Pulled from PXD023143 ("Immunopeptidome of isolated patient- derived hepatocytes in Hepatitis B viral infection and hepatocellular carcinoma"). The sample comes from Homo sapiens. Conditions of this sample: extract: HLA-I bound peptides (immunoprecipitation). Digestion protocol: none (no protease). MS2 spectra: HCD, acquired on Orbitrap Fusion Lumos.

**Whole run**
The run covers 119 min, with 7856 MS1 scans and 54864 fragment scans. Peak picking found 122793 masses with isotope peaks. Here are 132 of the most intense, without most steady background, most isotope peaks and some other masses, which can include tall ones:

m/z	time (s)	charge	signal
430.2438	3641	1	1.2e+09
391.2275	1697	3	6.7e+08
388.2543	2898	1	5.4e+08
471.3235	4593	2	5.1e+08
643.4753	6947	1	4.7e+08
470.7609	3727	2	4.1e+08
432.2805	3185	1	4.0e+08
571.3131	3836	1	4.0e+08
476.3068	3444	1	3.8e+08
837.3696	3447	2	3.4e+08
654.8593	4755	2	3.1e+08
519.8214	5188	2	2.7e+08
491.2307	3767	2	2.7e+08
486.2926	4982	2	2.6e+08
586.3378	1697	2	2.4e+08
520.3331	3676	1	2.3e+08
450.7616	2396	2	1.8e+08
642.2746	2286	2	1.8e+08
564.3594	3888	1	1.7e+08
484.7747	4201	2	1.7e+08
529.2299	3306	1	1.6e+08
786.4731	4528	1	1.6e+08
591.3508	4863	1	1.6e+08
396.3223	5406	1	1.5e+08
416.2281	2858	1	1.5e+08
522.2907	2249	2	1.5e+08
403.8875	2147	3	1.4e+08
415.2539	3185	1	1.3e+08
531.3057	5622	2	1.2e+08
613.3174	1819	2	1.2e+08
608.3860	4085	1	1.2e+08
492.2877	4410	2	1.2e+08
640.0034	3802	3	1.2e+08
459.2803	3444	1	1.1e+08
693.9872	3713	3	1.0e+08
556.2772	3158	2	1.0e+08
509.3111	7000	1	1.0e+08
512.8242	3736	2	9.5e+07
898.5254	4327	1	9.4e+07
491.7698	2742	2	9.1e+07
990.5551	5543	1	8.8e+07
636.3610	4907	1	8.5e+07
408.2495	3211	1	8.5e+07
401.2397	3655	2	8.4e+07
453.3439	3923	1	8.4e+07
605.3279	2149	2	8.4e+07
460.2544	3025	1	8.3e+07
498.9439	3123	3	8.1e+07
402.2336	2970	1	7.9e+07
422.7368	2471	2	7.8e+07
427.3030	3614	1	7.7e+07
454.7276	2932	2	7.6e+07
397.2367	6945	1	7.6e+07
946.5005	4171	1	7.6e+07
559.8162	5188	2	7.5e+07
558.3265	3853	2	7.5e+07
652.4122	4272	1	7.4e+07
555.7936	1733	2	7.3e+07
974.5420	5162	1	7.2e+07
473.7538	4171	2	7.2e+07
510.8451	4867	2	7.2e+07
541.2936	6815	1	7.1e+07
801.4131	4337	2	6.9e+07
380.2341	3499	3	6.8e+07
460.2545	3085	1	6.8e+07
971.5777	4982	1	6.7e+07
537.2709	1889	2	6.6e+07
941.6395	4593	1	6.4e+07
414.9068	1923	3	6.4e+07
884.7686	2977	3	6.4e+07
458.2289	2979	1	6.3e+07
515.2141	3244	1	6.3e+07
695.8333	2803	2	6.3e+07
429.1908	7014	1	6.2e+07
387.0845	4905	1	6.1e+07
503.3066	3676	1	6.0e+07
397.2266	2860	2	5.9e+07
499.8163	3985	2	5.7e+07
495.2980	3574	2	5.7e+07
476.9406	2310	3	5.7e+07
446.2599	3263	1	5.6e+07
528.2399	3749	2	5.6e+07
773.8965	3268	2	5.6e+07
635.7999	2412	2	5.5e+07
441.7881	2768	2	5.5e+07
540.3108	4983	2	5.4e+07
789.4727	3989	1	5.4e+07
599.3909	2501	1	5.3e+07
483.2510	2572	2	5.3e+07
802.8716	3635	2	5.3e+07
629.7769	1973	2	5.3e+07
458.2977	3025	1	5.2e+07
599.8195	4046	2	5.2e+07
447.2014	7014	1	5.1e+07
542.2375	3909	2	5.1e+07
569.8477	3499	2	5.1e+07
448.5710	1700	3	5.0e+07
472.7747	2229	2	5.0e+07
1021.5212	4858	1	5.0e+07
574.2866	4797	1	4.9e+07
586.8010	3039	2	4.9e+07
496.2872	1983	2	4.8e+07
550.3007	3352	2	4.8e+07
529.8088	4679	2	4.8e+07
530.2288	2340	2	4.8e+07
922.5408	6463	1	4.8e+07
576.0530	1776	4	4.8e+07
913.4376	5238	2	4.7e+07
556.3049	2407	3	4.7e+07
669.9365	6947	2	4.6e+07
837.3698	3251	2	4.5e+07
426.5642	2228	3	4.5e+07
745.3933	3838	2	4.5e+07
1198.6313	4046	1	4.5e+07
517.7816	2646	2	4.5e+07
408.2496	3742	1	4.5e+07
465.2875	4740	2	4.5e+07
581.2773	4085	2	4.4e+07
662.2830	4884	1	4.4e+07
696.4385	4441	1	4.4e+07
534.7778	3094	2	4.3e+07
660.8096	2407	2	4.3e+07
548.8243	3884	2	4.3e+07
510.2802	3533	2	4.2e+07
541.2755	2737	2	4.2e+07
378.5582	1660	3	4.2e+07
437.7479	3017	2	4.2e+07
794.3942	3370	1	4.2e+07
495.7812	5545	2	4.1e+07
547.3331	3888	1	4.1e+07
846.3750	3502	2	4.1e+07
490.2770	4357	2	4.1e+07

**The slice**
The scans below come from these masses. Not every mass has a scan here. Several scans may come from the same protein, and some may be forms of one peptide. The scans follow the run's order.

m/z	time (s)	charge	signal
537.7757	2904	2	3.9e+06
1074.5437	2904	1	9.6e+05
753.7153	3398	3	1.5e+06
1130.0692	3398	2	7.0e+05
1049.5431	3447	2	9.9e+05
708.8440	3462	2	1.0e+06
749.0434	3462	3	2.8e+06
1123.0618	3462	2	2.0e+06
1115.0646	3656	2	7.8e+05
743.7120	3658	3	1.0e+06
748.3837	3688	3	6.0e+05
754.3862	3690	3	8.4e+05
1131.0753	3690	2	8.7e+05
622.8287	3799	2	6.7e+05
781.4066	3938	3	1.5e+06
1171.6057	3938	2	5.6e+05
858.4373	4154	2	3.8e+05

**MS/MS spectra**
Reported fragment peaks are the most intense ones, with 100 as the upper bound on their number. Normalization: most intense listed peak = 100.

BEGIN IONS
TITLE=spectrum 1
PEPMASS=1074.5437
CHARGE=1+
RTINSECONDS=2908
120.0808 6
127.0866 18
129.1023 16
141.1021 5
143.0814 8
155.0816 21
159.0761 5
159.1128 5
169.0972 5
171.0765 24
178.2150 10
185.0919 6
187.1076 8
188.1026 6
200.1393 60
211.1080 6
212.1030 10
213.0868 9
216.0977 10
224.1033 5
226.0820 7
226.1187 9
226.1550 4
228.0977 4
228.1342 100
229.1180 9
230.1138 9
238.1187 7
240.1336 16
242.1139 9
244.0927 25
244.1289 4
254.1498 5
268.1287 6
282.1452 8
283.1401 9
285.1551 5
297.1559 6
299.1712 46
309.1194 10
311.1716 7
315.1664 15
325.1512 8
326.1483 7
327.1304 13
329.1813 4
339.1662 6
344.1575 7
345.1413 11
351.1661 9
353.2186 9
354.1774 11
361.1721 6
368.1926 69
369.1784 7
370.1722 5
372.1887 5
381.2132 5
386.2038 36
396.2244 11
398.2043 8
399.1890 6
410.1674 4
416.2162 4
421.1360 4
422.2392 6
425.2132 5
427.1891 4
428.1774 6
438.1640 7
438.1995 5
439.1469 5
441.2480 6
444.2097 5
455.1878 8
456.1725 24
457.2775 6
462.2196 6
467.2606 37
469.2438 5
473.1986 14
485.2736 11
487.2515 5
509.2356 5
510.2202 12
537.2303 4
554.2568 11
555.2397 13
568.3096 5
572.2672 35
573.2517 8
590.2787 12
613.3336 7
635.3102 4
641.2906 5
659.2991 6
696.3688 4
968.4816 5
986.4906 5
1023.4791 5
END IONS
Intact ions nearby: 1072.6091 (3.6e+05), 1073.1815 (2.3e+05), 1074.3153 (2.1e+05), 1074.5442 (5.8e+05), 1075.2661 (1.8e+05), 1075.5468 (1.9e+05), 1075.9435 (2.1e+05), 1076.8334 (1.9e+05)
Identified fragments:
361.1721  y3
462.2196  y4
590.2787  y5
228.1342  b2
299.1712  b3
386.2038  b4
485.2736  b5
613.3336  b6
229.1180  y2-H2O
444.2097  y4-H2O
572.2672  y5-H2O
573.2517  y5-NH3
467.2606  b5-H2O
696.3688  b7-H2O
200.1393  a2
457.2775  a5
297.1559  int SVQ-H2O
311.1716  int VQT-H2O
315.1664  int SVQ
326.1483  int QTN-H2O
327.1304  int TNE-H2O
329.1813  int VQT
344.1575  int QTN
345.1413  int TNE
416.2162  int SVQT
473.1986  int QTNE
Peptide: NIASVQTNEV
ID confidence: 99%
From: Carbamoyl-phosphate synthase [ammonia], mitochondrial (CPS1, P31327)

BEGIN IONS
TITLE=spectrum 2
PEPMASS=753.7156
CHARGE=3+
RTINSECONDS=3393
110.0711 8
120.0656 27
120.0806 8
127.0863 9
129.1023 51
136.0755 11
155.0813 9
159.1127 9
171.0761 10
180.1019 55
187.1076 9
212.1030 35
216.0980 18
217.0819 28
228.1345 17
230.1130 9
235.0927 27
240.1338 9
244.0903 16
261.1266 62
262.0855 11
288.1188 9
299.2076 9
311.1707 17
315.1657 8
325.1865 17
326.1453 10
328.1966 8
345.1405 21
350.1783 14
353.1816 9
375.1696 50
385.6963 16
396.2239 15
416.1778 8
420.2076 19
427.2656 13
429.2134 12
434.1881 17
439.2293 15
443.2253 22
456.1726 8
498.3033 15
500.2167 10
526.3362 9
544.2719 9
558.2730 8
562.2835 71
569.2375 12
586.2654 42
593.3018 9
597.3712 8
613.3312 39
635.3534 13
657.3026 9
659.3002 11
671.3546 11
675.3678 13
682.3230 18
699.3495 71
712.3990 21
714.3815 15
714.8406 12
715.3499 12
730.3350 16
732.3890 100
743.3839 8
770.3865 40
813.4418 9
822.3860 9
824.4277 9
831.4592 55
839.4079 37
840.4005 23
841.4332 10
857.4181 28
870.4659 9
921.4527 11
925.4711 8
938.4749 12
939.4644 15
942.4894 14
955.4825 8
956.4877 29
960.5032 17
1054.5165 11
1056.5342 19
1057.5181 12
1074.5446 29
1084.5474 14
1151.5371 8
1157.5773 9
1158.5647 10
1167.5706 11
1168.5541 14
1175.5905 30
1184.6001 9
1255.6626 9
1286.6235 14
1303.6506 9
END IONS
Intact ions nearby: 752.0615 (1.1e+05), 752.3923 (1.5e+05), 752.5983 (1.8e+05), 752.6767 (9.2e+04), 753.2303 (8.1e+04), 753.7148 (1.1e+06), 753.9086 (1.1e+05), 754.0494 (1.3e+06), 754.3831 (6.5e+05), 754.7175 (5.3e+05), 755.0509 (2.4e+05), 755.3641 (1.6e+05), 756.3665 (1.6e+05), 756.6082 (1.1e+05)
Identified fragments:
120.0656  y1
235.0927  y2
434.1881  y4
562.2835  y5
675.3678  y6
732.3890  y7
831.4592  y8
960.5032  y9
1074.5446  y10
1175.5905  y11
1303.6506  y12
261.1266  b2
375.1696  b3
586.2654  b5
699.3495  b6
770.3865  b7
857.4181  b8
956.4877  b9
1084.5474  b10
217.0819  y2-H2O
288.1188  y3-H2O
416.1778  y4-H2O
544.2719  y5-H2O
714.3815  y7-H2O
813.4418  y8-H2O
942.4894  y9-H2O
1056.5342  y10-H2O
1057.5181  y10-NH3
1157.5773  y11-H2O
1158.5647  y11-NH3
1286.6235  y12-NH3
311.1707  b3-CH4SO
569.2375  b5-NH3
635.3534  b6-CH4SO
682.3230  b6-NH3
839.4079  b8-H2O
840.4005  b8-NH3
938.4749  b9-H2O
939.4644  b9-NH3
558.2730  a5
671.3546  a6
159.1127  int SV-CO
187.1076  int SV
212.1030  int NP
216.0980  int TN
228.1345  int NI
230.1130  int QT
262.0855  int M[+15.9949]N
299.2076  int GLK
315.1657  int SVQ
325.1865  int PNI
326.1453  int NPN
328.1966  int KQA
345.1405  int TNE
396.2239  int PNIA
427.2656  int GLKQ
439.2293  int NPNI
443.2253  int VQTN
Peptide: LM[+15.9949]NPNIASVQTNEVGLKQADT
ID confidence: 99%
From: Carbamoyl-phosphate synthase [ammonia], mitochondrial (CPS1, P31327)

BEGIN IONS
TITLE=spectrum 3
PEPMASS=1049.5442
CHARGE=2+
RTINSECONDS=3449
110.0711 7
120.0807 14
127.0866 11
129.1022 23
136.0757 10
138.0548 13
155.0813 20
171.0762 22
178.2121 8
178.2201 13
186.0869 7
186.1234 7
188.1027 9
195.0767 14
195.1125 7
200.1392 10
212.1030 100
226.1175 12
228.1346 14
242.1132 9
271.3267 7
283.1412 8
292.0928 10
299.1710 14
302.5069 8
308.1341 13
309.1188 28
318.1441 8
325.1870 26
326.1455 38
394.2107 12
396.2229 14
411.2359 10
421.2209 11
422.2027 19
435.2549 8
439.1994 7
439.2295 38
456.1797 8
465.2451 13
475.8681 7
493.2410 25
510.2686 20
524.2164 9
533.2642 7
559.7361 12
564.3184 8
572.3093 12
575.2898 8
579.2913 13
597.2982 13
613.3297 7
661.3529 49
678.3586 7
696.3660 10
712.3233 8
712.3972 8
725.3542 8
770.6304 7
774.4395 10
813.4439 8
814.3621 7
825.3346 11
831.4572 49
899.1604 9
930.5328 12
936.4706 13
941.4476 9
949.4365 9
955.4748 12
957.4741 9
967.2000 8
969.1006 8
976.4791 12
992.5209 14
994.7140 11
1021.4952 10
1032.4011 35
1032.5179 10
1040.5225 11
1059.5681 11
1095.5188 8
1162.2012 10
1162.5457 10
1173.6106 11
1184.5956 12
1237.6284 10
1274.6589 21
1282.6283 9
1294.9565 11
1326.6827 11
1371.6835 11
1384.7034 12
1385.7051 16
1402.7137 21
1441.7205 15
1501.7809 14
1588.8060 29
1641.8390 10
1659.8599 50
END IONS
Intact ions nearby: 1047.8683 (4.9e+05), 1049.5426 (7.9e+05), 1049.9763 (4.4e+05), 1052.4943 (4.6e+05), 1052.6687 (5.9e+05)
Identified fragments:
533.2642  y5
661.3529  y6
774.4395  y7
831.4572  y8
930.5328  y9
1059.5681  y10
1173.6106  y11
1274.6589  y12
1402.7137  y13
1501.7809  y14
1588.8060  y15
1659.8599  y16
992.5209  y19++
212.1030  b2
326.1455  b3
439.2295  b4
510.2686  b5
597.2982  b6
696.3660  b7
813.4439  y8-H2O
1384.7034  y13-H2O
1385.7051  y13-NH3
1641.8390  y16-H2O
195.0767  b2-NH3
308.1341  b3-H2O
309.1188  b3-NH3
421.2209  b4-H2O
422.2027  b4-NH3
493.2410  b5-NH3
579.2913  b6-H2O
678.3586  b7-H2O
1021.4952  b10-H2O
411.2359  a4
200.1392  int NI-CO
228.1346  int NI
299.1710  int NIA
325.1870  int PNI
396.2229  int PNIA
Peptide: NPNIASVQTNEVGLKQADTV
ID confidence: 99%
From: Carbamoyl-phosphate synthase [ammonia], mitochondrial (CPS1, P31327)

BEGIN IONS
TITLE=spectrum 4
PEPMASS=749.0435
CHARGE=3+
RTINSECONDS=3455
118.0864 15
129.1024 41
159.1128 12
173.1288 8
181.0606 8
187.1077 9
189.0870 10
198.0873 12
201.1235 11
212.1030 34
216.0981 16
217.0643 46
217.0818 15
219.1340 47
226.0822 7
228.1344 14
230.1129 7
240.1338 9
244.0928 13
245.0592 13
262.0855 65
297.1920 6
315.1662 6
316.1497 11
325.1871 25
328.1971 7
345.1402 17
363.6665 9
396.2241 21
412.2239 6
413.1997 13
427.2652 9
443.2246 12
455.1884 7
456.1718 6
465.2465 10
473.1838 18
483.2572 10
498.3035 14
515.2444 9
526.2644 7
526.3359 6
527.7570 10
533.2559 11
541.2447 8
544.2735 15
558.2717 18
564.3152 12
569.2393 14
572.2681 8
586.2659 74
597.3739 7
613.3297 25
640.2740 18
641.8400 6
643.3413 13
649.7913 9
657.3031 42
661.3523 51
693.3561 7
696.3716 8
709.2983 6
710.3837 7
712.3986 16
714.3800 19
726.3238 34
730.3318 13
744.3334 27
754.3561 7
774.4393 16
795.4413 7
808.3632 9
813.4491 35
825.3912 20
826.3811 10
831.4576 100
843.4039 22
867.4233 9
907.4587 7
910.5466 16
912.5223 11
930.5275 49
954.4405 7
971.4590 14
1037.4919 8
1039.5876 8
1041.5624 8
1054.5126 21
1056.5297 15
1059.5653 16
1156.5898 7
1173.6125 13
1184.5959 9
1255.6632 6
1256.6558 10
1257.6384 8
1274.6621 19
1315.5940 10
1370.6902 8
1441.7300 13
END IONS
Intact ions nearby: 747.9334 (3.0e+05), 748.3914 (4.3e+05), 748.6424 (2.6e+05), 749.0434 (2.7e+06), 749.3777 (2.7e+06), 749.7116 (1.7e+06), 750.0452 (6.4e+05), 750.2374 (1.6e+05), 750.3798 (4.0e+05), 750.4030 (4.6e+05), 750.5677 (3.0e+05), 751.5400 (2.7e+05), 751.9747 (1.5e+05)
Compared with scan 3, this peptide measures about 147.03 Da heavier. Recurring here: that scan's y5, y6, y7, y8, y9, y10, y11 and y12. Shifted by that mass: that scan's b3 to 473.1838 (b4 here), b4 to 586.2659 (b5 here), b5 to 657.3031 (b6 here), b6 to 744.3334 (b7 here), b7 to 843.4039 (b8 here).
Identified fragments:
118.0864  y1
219.1340  y2
533.2559  y5
661.3523  y6
774.4393  y7
831.4576  y8
930.5275  y9
1059.5653  y10
1173.6125  y11
1274.6621  y12
262.0855  b2
473.1838  b4
586.2659  b5
657.3031  b6
744.3334  b7
843.4039  b8
971.4590  b9
1315.5940  b12
201.1235  y2-H2O
316.1497  y3-H2O
515.2444  y5-H2O
643.3413  y6-H2O
813.4491  y8-H2O
912.5223  y9-H2O
1041.5624  y10-H2O
1156.5898  y11-NH3
1256.6558  y12-H2O
1257.6384  y12-NH3
693.3561  y13-NH3++
198.0873  b2-CH4SO
245.0592  b2-NH3
569.2393  b5-NH3
640.2740  b6-NH3
726.3238  b7-H2O
825.3912  b8-H2O
826.3811  b8-NH3
907.4587  b9-CH4SO
954.4405  b9-NH3
558.2717  a5
159.1128  int SV-CO
187.1077  int SV
189.0870  int DT-CO
212.1030  int NP
216.0981  int TN
217.0818  int DT
226.0822  int NE-H2O
228.1344  int NI
230.1129  int QT
244.0928  int NE
315.1662  int SVQ
325.1871  int PNI
328.1971  int KQA
345.1402  int TNE
396.2241  int PNIA
427.2652  int GLKQ
443.2246  int VQTN
483.2572  int PNIAS
Peptide: M[+15.9949]NPNIASVQTNEVGLKQADTV
ID confidence: 99%
From: Carbamoyl-phosphate synthase [ammonia], mitochondrial (CPS1, P31327)

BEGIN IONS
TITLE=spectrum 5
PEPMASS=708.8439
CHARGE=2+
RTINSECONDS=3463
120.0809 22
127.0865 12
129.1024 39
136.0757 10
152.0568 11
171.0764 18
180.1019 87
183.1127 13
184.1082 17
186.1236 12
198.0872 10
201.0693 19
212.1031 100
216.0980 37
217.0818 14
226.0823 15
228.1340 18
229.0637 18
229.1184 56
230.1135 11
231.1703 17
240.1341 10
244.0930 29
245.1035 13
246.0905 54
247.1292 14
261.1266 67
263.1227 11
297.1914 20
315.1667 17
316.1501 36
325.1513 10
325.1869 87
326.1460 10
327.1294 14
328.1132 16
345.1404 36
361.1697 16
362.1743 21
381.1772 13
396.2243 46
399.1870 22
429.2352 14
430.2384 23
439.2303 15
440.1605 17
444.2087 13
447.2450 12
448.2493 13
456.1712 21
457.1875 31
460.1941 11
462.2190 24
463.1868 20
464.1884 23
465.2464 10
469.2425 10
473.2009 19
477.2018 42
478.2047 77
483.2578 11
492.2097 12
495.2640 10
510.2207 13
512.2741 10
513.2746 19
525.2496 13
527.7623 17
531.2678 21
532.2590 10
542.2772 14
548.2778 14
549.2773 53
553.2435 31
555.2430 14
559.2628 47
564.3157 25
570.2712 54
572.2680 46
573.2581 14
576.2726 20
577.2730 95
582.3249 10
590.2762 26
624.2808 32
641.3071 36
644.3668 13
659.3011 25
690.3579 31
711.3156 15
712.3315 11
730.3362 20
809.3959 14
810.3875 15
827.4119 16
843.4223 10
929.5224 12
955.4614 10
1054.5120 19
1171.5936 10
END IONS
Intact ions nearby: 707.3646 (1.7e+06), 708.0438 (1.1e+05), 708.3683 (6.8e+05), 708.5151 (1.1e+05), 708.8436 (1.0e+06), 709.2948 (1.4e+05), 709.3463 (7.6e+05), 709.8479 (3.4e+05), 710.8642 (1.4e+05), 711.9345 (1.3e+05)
Relative to scan 1, this peptide measures about 342.14 Da heavier. Recurring here: that scan's y3, y4 and y5. Shifted by that mass: that scan's b2 to 570.2712 (b5 here), b3 to 641.3071 (b6 here), b5 to 827.4119 (b8 here), b6 to 955.4614 (b9 here).
Identified fragments:
247.1292  y2
361.1697  y3
462.2190  y4
590.2762  y5
1171.5936  y11
246.0905  b2
457.1875  b4
570.2712  b5
641.3071  b6
827.4119  b8
955.4614  b9
229.1184  y2-H2O
444.2087  y4-H2O
572.2680  y5-H2O
573.2581  y5-NH3
229.0637  b2-NH3
440.1605  b4-NH3
553.2435  b5-NH3
624.2808  b6-NH3
711.3156  b7-NH3
809.3959  b8-H2O
810.3875  b8-NH3
542.2772  a5
315.1667  int SVQ
325.1869  int PNI
326.1460  int NPN
327.1294  int TNE-H2O
345.1404  int TNE
396.2243  int PNIA
439.2303  int NPNI
473.2009  int QTNE
483.2578  int PNIAS
582.3249  int PNIASV
Peptide: MNPNIASVQTNEV
ID confidence: 99%
From: Carbamoyl-phosphate synthase [ammonia], mitochondrial (CPS1, P31327)

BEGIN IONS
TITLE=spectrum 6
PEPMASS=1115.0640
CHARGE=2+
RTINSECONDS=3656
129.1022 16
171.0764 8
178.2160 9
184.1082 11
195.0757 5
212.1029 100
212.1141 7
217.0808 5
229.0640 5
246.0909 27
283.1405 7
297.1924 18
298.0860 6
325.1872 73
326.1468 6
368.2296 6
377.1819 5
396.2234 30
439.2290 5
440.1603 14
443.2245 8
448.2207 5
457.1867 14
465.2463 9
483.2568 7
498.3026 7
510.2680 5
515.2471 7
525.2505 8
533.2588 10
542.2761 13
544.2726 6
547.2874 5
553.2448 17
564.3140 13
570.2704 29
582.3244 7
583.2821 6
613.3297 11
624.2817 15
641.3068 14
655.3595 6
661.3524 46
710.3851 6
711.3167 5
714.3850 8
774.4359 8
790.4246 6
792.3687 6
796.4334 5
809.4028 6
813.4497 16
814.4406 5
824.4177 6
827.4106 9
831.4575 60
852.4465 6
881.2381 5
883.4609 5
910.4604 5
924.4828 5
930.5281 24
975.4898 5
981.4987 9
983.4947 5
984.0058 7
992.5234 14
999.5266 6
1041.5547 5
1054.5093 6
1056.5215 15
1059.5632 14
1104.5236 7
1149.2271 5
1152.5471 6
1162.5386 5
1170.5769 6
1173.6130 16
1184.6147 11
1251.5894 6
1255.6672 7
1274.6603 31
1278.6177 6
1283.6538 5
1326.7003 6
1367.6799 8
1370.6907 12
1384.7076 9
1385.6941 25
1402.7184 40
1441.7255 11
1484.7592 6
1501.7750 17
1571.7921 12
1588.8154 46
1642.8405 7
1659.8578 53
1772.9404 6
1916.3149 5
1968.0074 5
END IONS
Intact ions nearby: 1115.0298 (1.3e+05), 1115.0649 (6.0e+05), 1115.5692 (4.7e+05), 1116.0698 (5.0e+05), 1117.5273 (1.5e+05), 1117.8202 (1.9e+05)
Compared with scan 4, this peptide measures about 16.00 Da lighter. Shared peaks include scan 4's y5, y6, y7, y8, y9, y10, y11 and y12. Shifted by that mass: scan 4's b2 to 246.0909, b4 to 457.1867, b5 to 570.2704, b6 to 641.3068, b8 to 827.4106.
Identified fragments:
533.2588  y5
661.3524  y6
774.4359  y7
831.4575  y8
930.5281  y9
1059.5632  y10
1173.6130  y11
1274.6603  y12
1402.7184  y13
1501.7750  y14
1588.8154  y15
1659.8578  y16
1772.9404  y17
992.5234  y19++
246.0909  b2
457.1867  b4
570.2704  b5
641.3068  b6
827.4106  b8
1056.5215  b10
515.2471  y5-H2O
813.4497  y8-H2O
1041.5547  y10-H2O
1384.7076  y13-H2O
1385.6941  y13-NH3
1484.7592  y14-NH3
1571.7921  y15-NH3
1642.8405  y16-NH3
984.0058  y19-NH3++
229.0640  b2-NH3
440.1603  b4-NH3
553.2448  b5-NH3
624.2817  b6-NH3
711.3167  b7-NH3
809.4028  b8-H2O
1152.5471  b11-H2O
542.2761  a5
184.1082  int NP-CO
212.1029  int NP
217.0808  int DT
325.1872  int PNI
326.1468  int NPN
396.2234  int PNIA
439.2290  int NPNI
443.2245  int VQTN
483.2568  int PNIAS
582.3244  int PNIASV
Peptide: MNPNIASVQTNEVGLKQADTV
ID confidence: 99%
From: Carbamoyl-phosphate synthase [ammonia], mitochondrial (CPS1, P31327)

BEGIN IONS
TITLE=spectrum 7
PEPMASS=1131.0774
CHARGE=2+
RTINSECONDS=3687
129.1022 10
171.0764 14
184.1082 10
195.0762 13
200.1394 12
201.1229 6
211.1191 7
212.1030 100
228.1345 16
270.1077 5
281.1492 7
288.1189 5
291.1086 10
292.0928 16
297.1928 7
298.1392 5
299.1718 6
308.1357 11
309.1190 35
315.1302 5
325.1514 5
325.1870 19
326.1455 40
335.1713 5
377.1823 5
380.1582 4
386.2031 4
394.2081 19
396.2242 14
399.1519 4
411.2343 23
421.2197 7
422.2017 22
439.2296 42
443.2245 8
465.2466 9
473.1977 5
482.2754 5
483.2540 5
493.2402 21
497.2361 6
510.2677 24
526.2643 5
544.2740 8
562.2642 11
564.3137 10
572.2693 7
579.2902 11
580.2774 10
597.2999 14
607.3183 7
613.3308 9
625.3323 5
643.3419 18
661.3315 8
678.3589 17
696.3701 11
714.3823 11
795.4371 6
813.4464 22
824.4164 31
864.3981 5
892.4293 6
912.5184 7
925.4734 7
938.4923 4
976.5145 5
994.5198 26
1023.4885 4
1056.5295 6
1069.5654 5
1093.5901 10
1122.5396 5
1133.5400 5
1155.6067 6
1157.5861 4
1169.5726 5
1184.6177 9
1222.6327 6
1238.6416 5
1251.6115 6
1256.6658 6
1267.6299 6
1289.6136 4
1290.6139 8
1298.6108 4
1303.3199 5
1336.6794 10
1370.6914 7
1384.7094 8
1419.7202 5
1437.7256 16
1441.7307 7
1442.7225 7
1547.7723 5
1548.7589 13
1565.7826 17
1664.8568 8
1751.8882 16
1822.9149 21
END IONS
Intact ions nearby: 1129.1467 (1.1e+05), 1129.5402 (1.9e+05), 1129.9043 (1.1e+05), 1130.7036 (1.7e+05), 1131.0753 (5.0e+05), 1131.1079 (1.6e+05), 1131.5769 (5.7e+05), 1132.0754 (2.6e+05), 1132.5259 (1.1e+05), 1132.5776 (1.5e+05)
Relative to scan 3, this peptide measures about 163.07 Da heavier. Shared peaks include scan 3's b2, b3, b4, b5, b6 and b7. Shifted by that mass: that scan's y8 to 994.5198 (y9 here), y9 to 1093.5901 (y10 here), y10 to 1222.6327 (y11 here), y11 to 1336.6794 (y12 here), y13 to 1565.7826 (y14 here).
Identified fragments:
281.1492  y2
994.5198  y9
1093.5901  y10
1222.6327  y11
1336.6794  y12
1565.7826  y14
1664.8568  y15
1751.8882  y16
1822.9149  y17
212.1030  b2
326.1455  b3
439.2296  b4
510.2677  b5
597.2999  b6
696.3701  b7
824.4164  b8
925.4734  b9
1267.6299  b12
1437.7256  b14
976.5145  y9-H2O
1547.7723  y14-H2O
1548.7589  y14-NH3
195.0762  b2-NH3
308.1357  b3-H2O
309.1190  b3-NH3
421.2197  b4-H2O
422.2017  b4-NH3
493.2402  b5-NH3
579.2902  b6-H2O
580.2774  b6-NH3
678.3589  b7-H2O
1419.7202  b14-H2O
184.1082  a2
411.2343  a4
482.2754  a5
200.1394  int NI-CO
201.1229  int TV
228.1345  int NI
270.1077  int ADT-H2O
288.1189  int ADT
299.1718  int NIA
315.1302  int QAD
325.1870  int PNI
386.2031  int NIAS
396.2242  int PNIA
443.2245  int VQTN
473.1977  int QTNE
483.2540  int PNIAS
Peptide: NPNIASVQTNEVGLKQADTVY
ID confidence: 99%
From: Carbamoyl-phosphate synthase [ammonia], mitochondrial (CPS1, P31327)

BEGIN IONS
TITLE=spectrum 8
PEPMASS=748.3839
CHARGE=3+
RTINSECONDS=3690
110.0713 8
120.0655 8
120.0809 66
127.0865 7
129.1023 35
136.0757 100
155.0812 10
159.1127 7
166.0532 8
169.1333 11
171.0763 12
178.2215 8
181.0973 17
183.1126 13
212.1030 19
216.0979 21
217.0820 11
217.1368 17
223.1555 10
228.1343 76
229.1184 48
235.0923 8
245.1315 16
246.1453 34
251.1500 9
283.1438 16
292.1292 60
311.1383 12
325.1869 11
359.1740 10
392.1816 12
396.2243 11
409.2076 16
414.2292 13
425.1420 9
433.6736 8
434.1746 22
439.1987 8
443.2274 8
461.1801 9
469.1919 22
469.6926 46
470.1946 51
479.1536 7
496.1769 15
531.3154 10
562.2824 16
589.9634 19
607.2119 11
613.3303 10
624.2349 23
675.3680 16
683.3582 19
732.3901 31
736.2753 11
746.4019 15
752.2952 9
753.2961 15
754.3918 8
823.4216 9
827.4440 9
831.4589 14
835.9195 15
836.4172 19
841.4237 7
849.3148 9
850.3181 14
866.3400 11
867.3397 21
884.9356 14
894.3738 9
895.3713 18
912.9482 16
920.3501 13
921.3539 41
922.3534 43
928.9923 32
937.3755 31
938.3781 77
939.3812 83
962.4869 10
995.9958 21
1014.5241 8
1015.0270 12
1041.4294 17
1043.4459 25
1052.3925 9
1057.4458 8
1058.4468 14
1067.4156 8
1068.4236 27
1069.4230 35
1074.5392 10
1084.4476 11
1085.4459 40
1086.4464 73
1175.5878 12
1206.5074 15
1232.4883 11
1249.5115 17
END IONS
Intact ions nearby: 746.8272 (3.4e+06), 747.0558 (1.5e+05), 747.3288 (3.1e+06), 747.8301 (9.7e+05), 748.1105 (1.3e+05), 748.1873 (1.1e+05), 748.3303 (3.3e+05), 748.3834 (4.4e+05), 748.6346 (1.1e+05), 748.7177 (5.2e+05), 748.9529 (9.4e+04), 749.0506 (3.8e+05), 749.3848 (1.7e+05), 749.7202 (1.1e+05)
Compared with scan 2, this peptide measures about 16.00 Da lighter. The peaks in common include scan 2's y1, y2, y5, y6, y7, y8, y10 and y11. Shifted by that mass: scan 2's b2 to 245.1315, b3 to 359.1740, b6 to 683.3582, b7 to 754.3918, b8 to 841.4237.
Identified fragments:
120.0655  y1
235.0923  y2
562.2824  y5
675.3680  y6
732.3901  y7
831.4589  y8
1074.5392  y10
1175.5878  y11
245.1315  b2
359.1740  b3
683.3582  b6
754.3918  b7
841.4237  b8
217.0820  y2-H2O
439.1987  b4-NH3
217.1368  a2
Peptide: LMNPNIASVQTNEVGLKQADT
ID confidence: 90%
From: Carbamoyl-phosphate synthase [ammonia], mitochondrial (CPS1, P31327)

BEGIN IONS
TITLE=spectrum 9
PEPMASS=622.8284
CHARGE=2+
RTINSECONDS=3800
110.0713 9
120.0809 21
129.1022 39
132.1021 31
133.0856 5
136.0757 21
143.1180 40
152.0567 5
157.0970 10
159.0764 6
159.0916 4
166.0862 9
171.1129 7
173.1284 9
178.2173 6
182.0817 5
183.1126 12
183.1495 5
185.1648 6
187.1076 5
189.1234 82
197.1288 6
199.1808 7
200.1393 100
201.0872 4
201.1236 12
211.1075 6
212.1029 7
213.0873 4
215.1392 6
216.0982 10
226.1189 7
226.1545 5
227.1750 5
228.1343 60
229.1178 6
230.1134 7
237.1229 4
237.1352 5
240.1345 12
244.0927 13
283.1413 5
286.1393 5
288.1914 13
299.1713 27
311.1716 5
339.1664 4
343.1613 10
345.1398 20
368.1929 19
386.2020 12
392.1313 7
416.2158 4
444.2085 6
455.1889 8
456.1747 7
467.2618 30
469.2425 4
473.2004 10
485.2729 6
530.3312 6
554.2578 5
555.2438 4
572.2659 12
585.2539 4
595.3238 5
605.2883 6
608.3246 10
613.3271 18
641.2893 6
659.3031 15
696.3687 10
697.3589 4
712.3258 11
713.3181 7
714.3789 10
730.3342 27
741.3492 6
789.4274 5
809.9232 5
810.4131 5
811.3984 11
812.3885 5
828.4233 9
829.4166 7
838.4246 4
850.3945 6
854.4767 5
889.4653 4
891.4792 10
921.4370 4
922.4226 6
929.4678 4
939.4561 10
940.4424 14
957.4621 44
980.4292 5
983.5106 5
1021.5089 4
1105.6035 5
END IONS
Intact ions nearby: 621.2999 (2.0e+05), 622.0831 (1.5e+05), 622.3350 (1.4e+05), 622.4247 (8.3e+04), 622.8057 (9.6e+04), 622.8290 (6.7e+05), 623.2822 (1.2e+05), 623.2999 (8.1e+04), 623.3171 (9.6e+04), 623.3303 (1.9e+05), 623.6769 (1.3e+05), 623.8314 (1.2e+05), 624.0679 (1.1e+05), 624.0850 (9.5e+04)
Against scan 1, the neutral mass is about 170.11 Da heavier. Recurring here: scan 1's b2, b3, b4, b5 and b6.
Identified fragments:
132.1021  y1
189.1234  y2
288.1914  y3
228.1343  b2
299.1713  b3
386.2020  b4
485.2729  b5
613.3271  b6
714.3789  b7
828.4233  b8
957.4621  b9
171.1129  y2-H2O
211.1075  b2-NH3
368.1929  b4-H2O
467.2618  b5-H2O
595.3238  b6-H2O
696.3687  b7-H2O
810.4131  b8-H2O
811.3984  b8-NH3
939.4561  b9-H2O
940.4424  b9-NH3
200.1393  a2
929.4678  a9
129.1022  int VG-CO
157.0970  int VG
159.0764  int AS
187.1076  int SV
201.1236  int EV-CO
212.1029  int QT-H2O
216.0982  int TN
229.1178  int EV
230.1134  int QT
244.0927  int NE
286.1393  int EVG
343.1613  int NEV
345.1398  int TNE
416.2158  int SVQT
444.2085  int TNEV
473.2004  int QTNE
Peptide: NIASVQTNEVGL
ID confidence: 99%
From: Carbamoyl-phosphate synthase [ammonia], mitochondrial (CPS1, P31327)

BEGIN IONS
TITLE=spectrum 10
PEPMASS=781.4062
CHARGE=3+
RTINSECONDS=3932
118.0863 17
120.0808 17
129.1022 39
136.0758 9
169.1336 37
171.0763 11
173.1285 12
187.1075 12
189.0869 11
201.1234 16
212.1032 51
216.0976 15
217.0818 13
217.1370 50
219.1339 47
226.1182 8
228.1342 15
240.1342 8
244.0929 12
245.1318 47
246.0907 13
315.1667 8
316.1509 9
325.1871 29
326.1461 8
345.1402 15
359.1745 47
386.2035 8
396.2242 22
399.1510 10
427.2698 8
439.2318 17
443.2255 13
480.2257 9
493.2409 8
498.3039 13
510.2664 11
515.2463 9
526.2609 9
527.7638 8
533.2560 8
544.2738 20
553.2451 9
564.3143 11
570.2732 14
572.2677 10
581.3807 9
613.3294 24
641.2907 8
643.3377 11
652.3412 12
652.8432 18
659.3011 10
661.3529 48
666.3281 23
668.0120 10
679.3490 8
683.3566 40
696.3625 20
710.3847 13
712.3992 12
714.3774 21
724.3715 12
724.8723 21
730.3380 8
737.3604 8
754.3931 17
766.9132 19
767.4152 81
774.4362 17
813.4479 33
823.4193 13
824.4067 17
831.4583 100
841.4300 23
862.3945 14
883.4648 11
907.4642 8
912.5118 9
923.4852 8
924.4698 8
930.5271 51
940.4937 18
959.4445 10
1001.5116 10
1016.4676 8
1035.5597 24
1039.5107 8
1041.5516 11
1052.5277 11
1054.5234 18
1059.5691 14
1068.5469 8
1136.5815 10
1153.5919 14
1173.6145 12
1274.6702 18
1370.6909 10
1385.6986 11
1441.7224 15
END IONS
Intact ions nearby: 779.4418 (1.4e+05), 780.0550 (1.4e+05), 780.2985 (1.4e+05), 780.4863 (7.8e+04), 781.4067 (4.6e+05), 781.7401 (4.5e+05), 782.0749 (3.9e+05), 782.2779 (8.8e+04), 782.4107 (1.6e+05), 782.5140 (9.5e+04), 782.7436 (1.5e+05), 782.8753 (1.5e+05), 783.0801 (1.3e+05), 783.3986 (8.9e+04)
Compared with scan 8, this peptide measures about 99.07 Da heavier. Recurring here: scan 8's b2, b3, b6, b7 and b8. Shifted by that mass: that scan's y1 to 219.1339 (y2 here), y5 to 661.3529 (y6 here), y6 to 774.4362 (y7 here), y7 to 831.4583 (y8 here), y8 to 930.5271 (y9 here).
Identified fragments:
118.0863  y1
219.1339  y2
533.2560  y5
661.3529  y6
774.4362  y7
831.4583  y8
930.5271  y9
1059.5691  y10
1173.6145  y11
1274.6702  y12
245.1318  b2
359.1745  b3
570.2732  b5
683.3566  b6
754.3931  b7
841.4300  b8
940.4937  b9
1068.5469  b10
201.1234  y2-H2O
316.1509  y3-H2O
515.2463  y5-H2O
643.3377  y6-H2O
813.4479  y8-H2O
912.5118  y9-H2O
1041.5516  y10-H2O
1385.6986  y13-NH3
553.2451  b5-NH3
666.3281  b6-NH3
737.3604  b7-NH3
823.4193  b8-H2O
824.4067  b8-NH3
217.1370  a2
187.1075  int SV
189.0869  int DT-CO
212.1032  int NP
216.0976  int TN
217.0818  int DT
228.1342  int NI
244.0929  int NE
246.0907  int MN
315.1667  int SVQ
325.1871  int PNI
326.1461  int NPN
345.1402  int TNE
386.2035  int NIAS
396.2242  int PNIA
427.2698  int GLKQ
439.2318  int NPNI
443.2255  int VQTN
Peptide: LMNPNIASVQTNEVGLKQADTV
ID confidence: 99%
From: Carbamoyl-phosphate synthase [ammonia], mitochondrial (CPS1, P31327)

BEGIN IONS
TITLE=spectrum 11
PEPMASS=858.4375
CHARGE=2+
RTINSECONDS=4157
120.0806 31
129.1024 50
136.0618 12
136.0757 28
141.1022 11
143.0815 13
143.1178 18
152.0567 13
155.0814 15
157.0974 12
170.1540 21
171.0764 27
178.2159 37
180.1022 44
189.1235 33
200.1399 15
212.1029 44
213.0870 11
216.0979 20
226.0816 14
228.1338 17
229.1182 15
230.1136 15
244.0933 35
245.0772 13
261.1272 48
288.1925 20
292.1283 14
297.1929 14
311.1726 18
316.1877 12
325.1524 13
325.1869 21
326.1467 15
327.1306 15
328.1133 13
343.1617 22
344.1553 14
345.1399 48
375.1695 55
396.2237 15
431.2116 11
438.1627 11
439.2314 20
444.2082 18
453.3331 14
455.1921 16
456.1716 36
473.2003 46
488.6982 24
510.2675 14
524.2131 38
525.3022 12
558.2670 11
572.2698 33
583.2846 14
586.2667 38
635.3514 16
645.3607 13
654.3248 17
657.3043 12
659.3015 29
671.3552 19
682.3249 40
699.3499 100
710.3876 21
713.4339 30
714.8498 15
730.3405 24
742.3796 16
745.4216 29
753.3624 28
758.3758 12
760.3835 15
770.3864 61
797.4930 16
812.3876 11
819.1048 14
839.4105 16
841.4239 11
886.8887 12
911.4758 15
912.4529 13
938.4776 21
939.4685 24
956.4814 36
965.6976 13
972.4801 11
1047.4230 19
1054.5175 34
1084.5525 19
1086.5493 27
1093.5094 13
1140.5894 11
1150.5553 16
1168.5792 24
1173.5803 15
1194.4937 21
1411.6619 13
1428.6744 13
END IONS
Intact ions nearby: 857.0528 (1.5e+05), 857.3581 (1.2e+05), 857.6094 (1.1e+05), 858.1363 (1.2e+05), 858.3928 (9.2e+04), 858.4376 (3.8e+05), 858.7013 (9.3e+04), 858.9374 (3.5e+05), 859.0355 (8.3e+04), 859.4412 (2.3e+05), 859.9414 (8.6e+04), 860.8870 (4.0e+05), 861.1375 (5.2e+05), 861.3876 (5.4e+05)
Relative to scan 2, this peptide measures about 543.26 Da lighter. The peaks in common include scan 2's b2, b3, b5, b6, b7, b9 and b10. Shifted by that mass: that scan's y7 to 189.1235 (y2 here), y8 to 288.1925 (y3 here), y12 to 760.3835 (y7 here).
Identified fragments:
189.1235  y2
288.1925  y3
760.3835  y7
261.1272  b2
375.1695  b3
586.2667  b5
699.3499  b6
770.3864  b7
956.4814  b9
1084.5525  b10
1428.6744  b13
742.3796  y7-H2O
311.1726  b3-CH4SO
455.1921  b4-NH3
635.3514  b6-CH4SO
682.3249  b6-NH3
753.3624  b7-NH3
839.4105  b8-H2O
938.4776  b9-H2O
939.4685  b9-NH3
1411.6619  b13-NH3
558.2670  a5
671.3552  a6
325.1524  int NEV-H2O
325.1869  int PNI
326.1467  int NPN
327.1306  int TNE-H2O
343.1617  int NEV
344.1553  int QTN
345.1399  int TNE
396.2237  int PNIA
439.2314  int NPNI
444.2082  int TNEV
473.2003  int QTNE
Peptide: LM[+15.9949]NPNIASVQTNEVGL
ID confidence: 99%
From: Carbamoyl-phosphate synthase [ammonia], mitochondrial (CPS1, P31327)

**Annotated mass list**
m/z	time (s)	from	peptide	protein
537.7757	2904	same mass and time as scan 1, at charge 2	NIASVQTNEV	CPS1
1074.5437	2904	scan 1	NIASVQTNEV	CPS1
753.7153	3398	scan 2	LM[+15.9949]NPNIASVQTNEVGLKQADT	CPS1
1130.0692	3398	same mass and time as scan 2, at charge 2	LM[+15.9949]NPNIASVQTNEVGLKQADT	CPS1
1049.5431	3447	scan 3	NPNIASVQTNEVGLKQADTV	CPS1
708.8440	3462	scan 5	MNPNIASVQTNEV	CPS1
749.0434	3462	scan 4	M[+15.9949]NPNIASVQTNEVGLKQADTV	CPS1
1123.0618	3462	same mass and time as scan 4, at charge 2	M[+15.9949]NPNIASVQTNEVGLKQADTV	CPS1
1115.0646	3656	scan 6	MNPNIASVQTNEVGLKQADTV	CPS1
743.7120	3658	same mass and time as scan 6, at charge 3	MNPNIASVQTNEVGLKQADTV	CPS1
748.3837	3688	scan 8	LMNPNIASVQTNEVGLKQADT	CPS1
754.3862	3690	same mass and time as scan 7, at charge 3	NPNIASVQTNEVGLKQADTVY	CPS1
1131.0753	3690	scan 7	NPNIASVQTNEVGLKQADTVY	CPS1
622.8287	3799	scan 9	NIASVQTNEVGL	CPS1
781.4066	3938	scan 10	LMNPNIASVQTNEVGLKQADTV	CPS1
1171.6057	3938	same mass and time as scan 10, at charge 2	LMNPNIASVQTNEVGLKQADTV	CPS1
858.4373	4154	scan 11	LM[+15.9949]NPNIASVQTNEVGL	CPS1

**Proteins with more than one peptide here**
- Scans 1, 2, 3, 4, 5, 6, 7, 8, 9, 10 and 11: 9 peptides of Carbamoyl-phosphate synthase [ammonia], mitochondrial (CPS1, P31327). These scans cover residues 461-483 of its 1500 residues.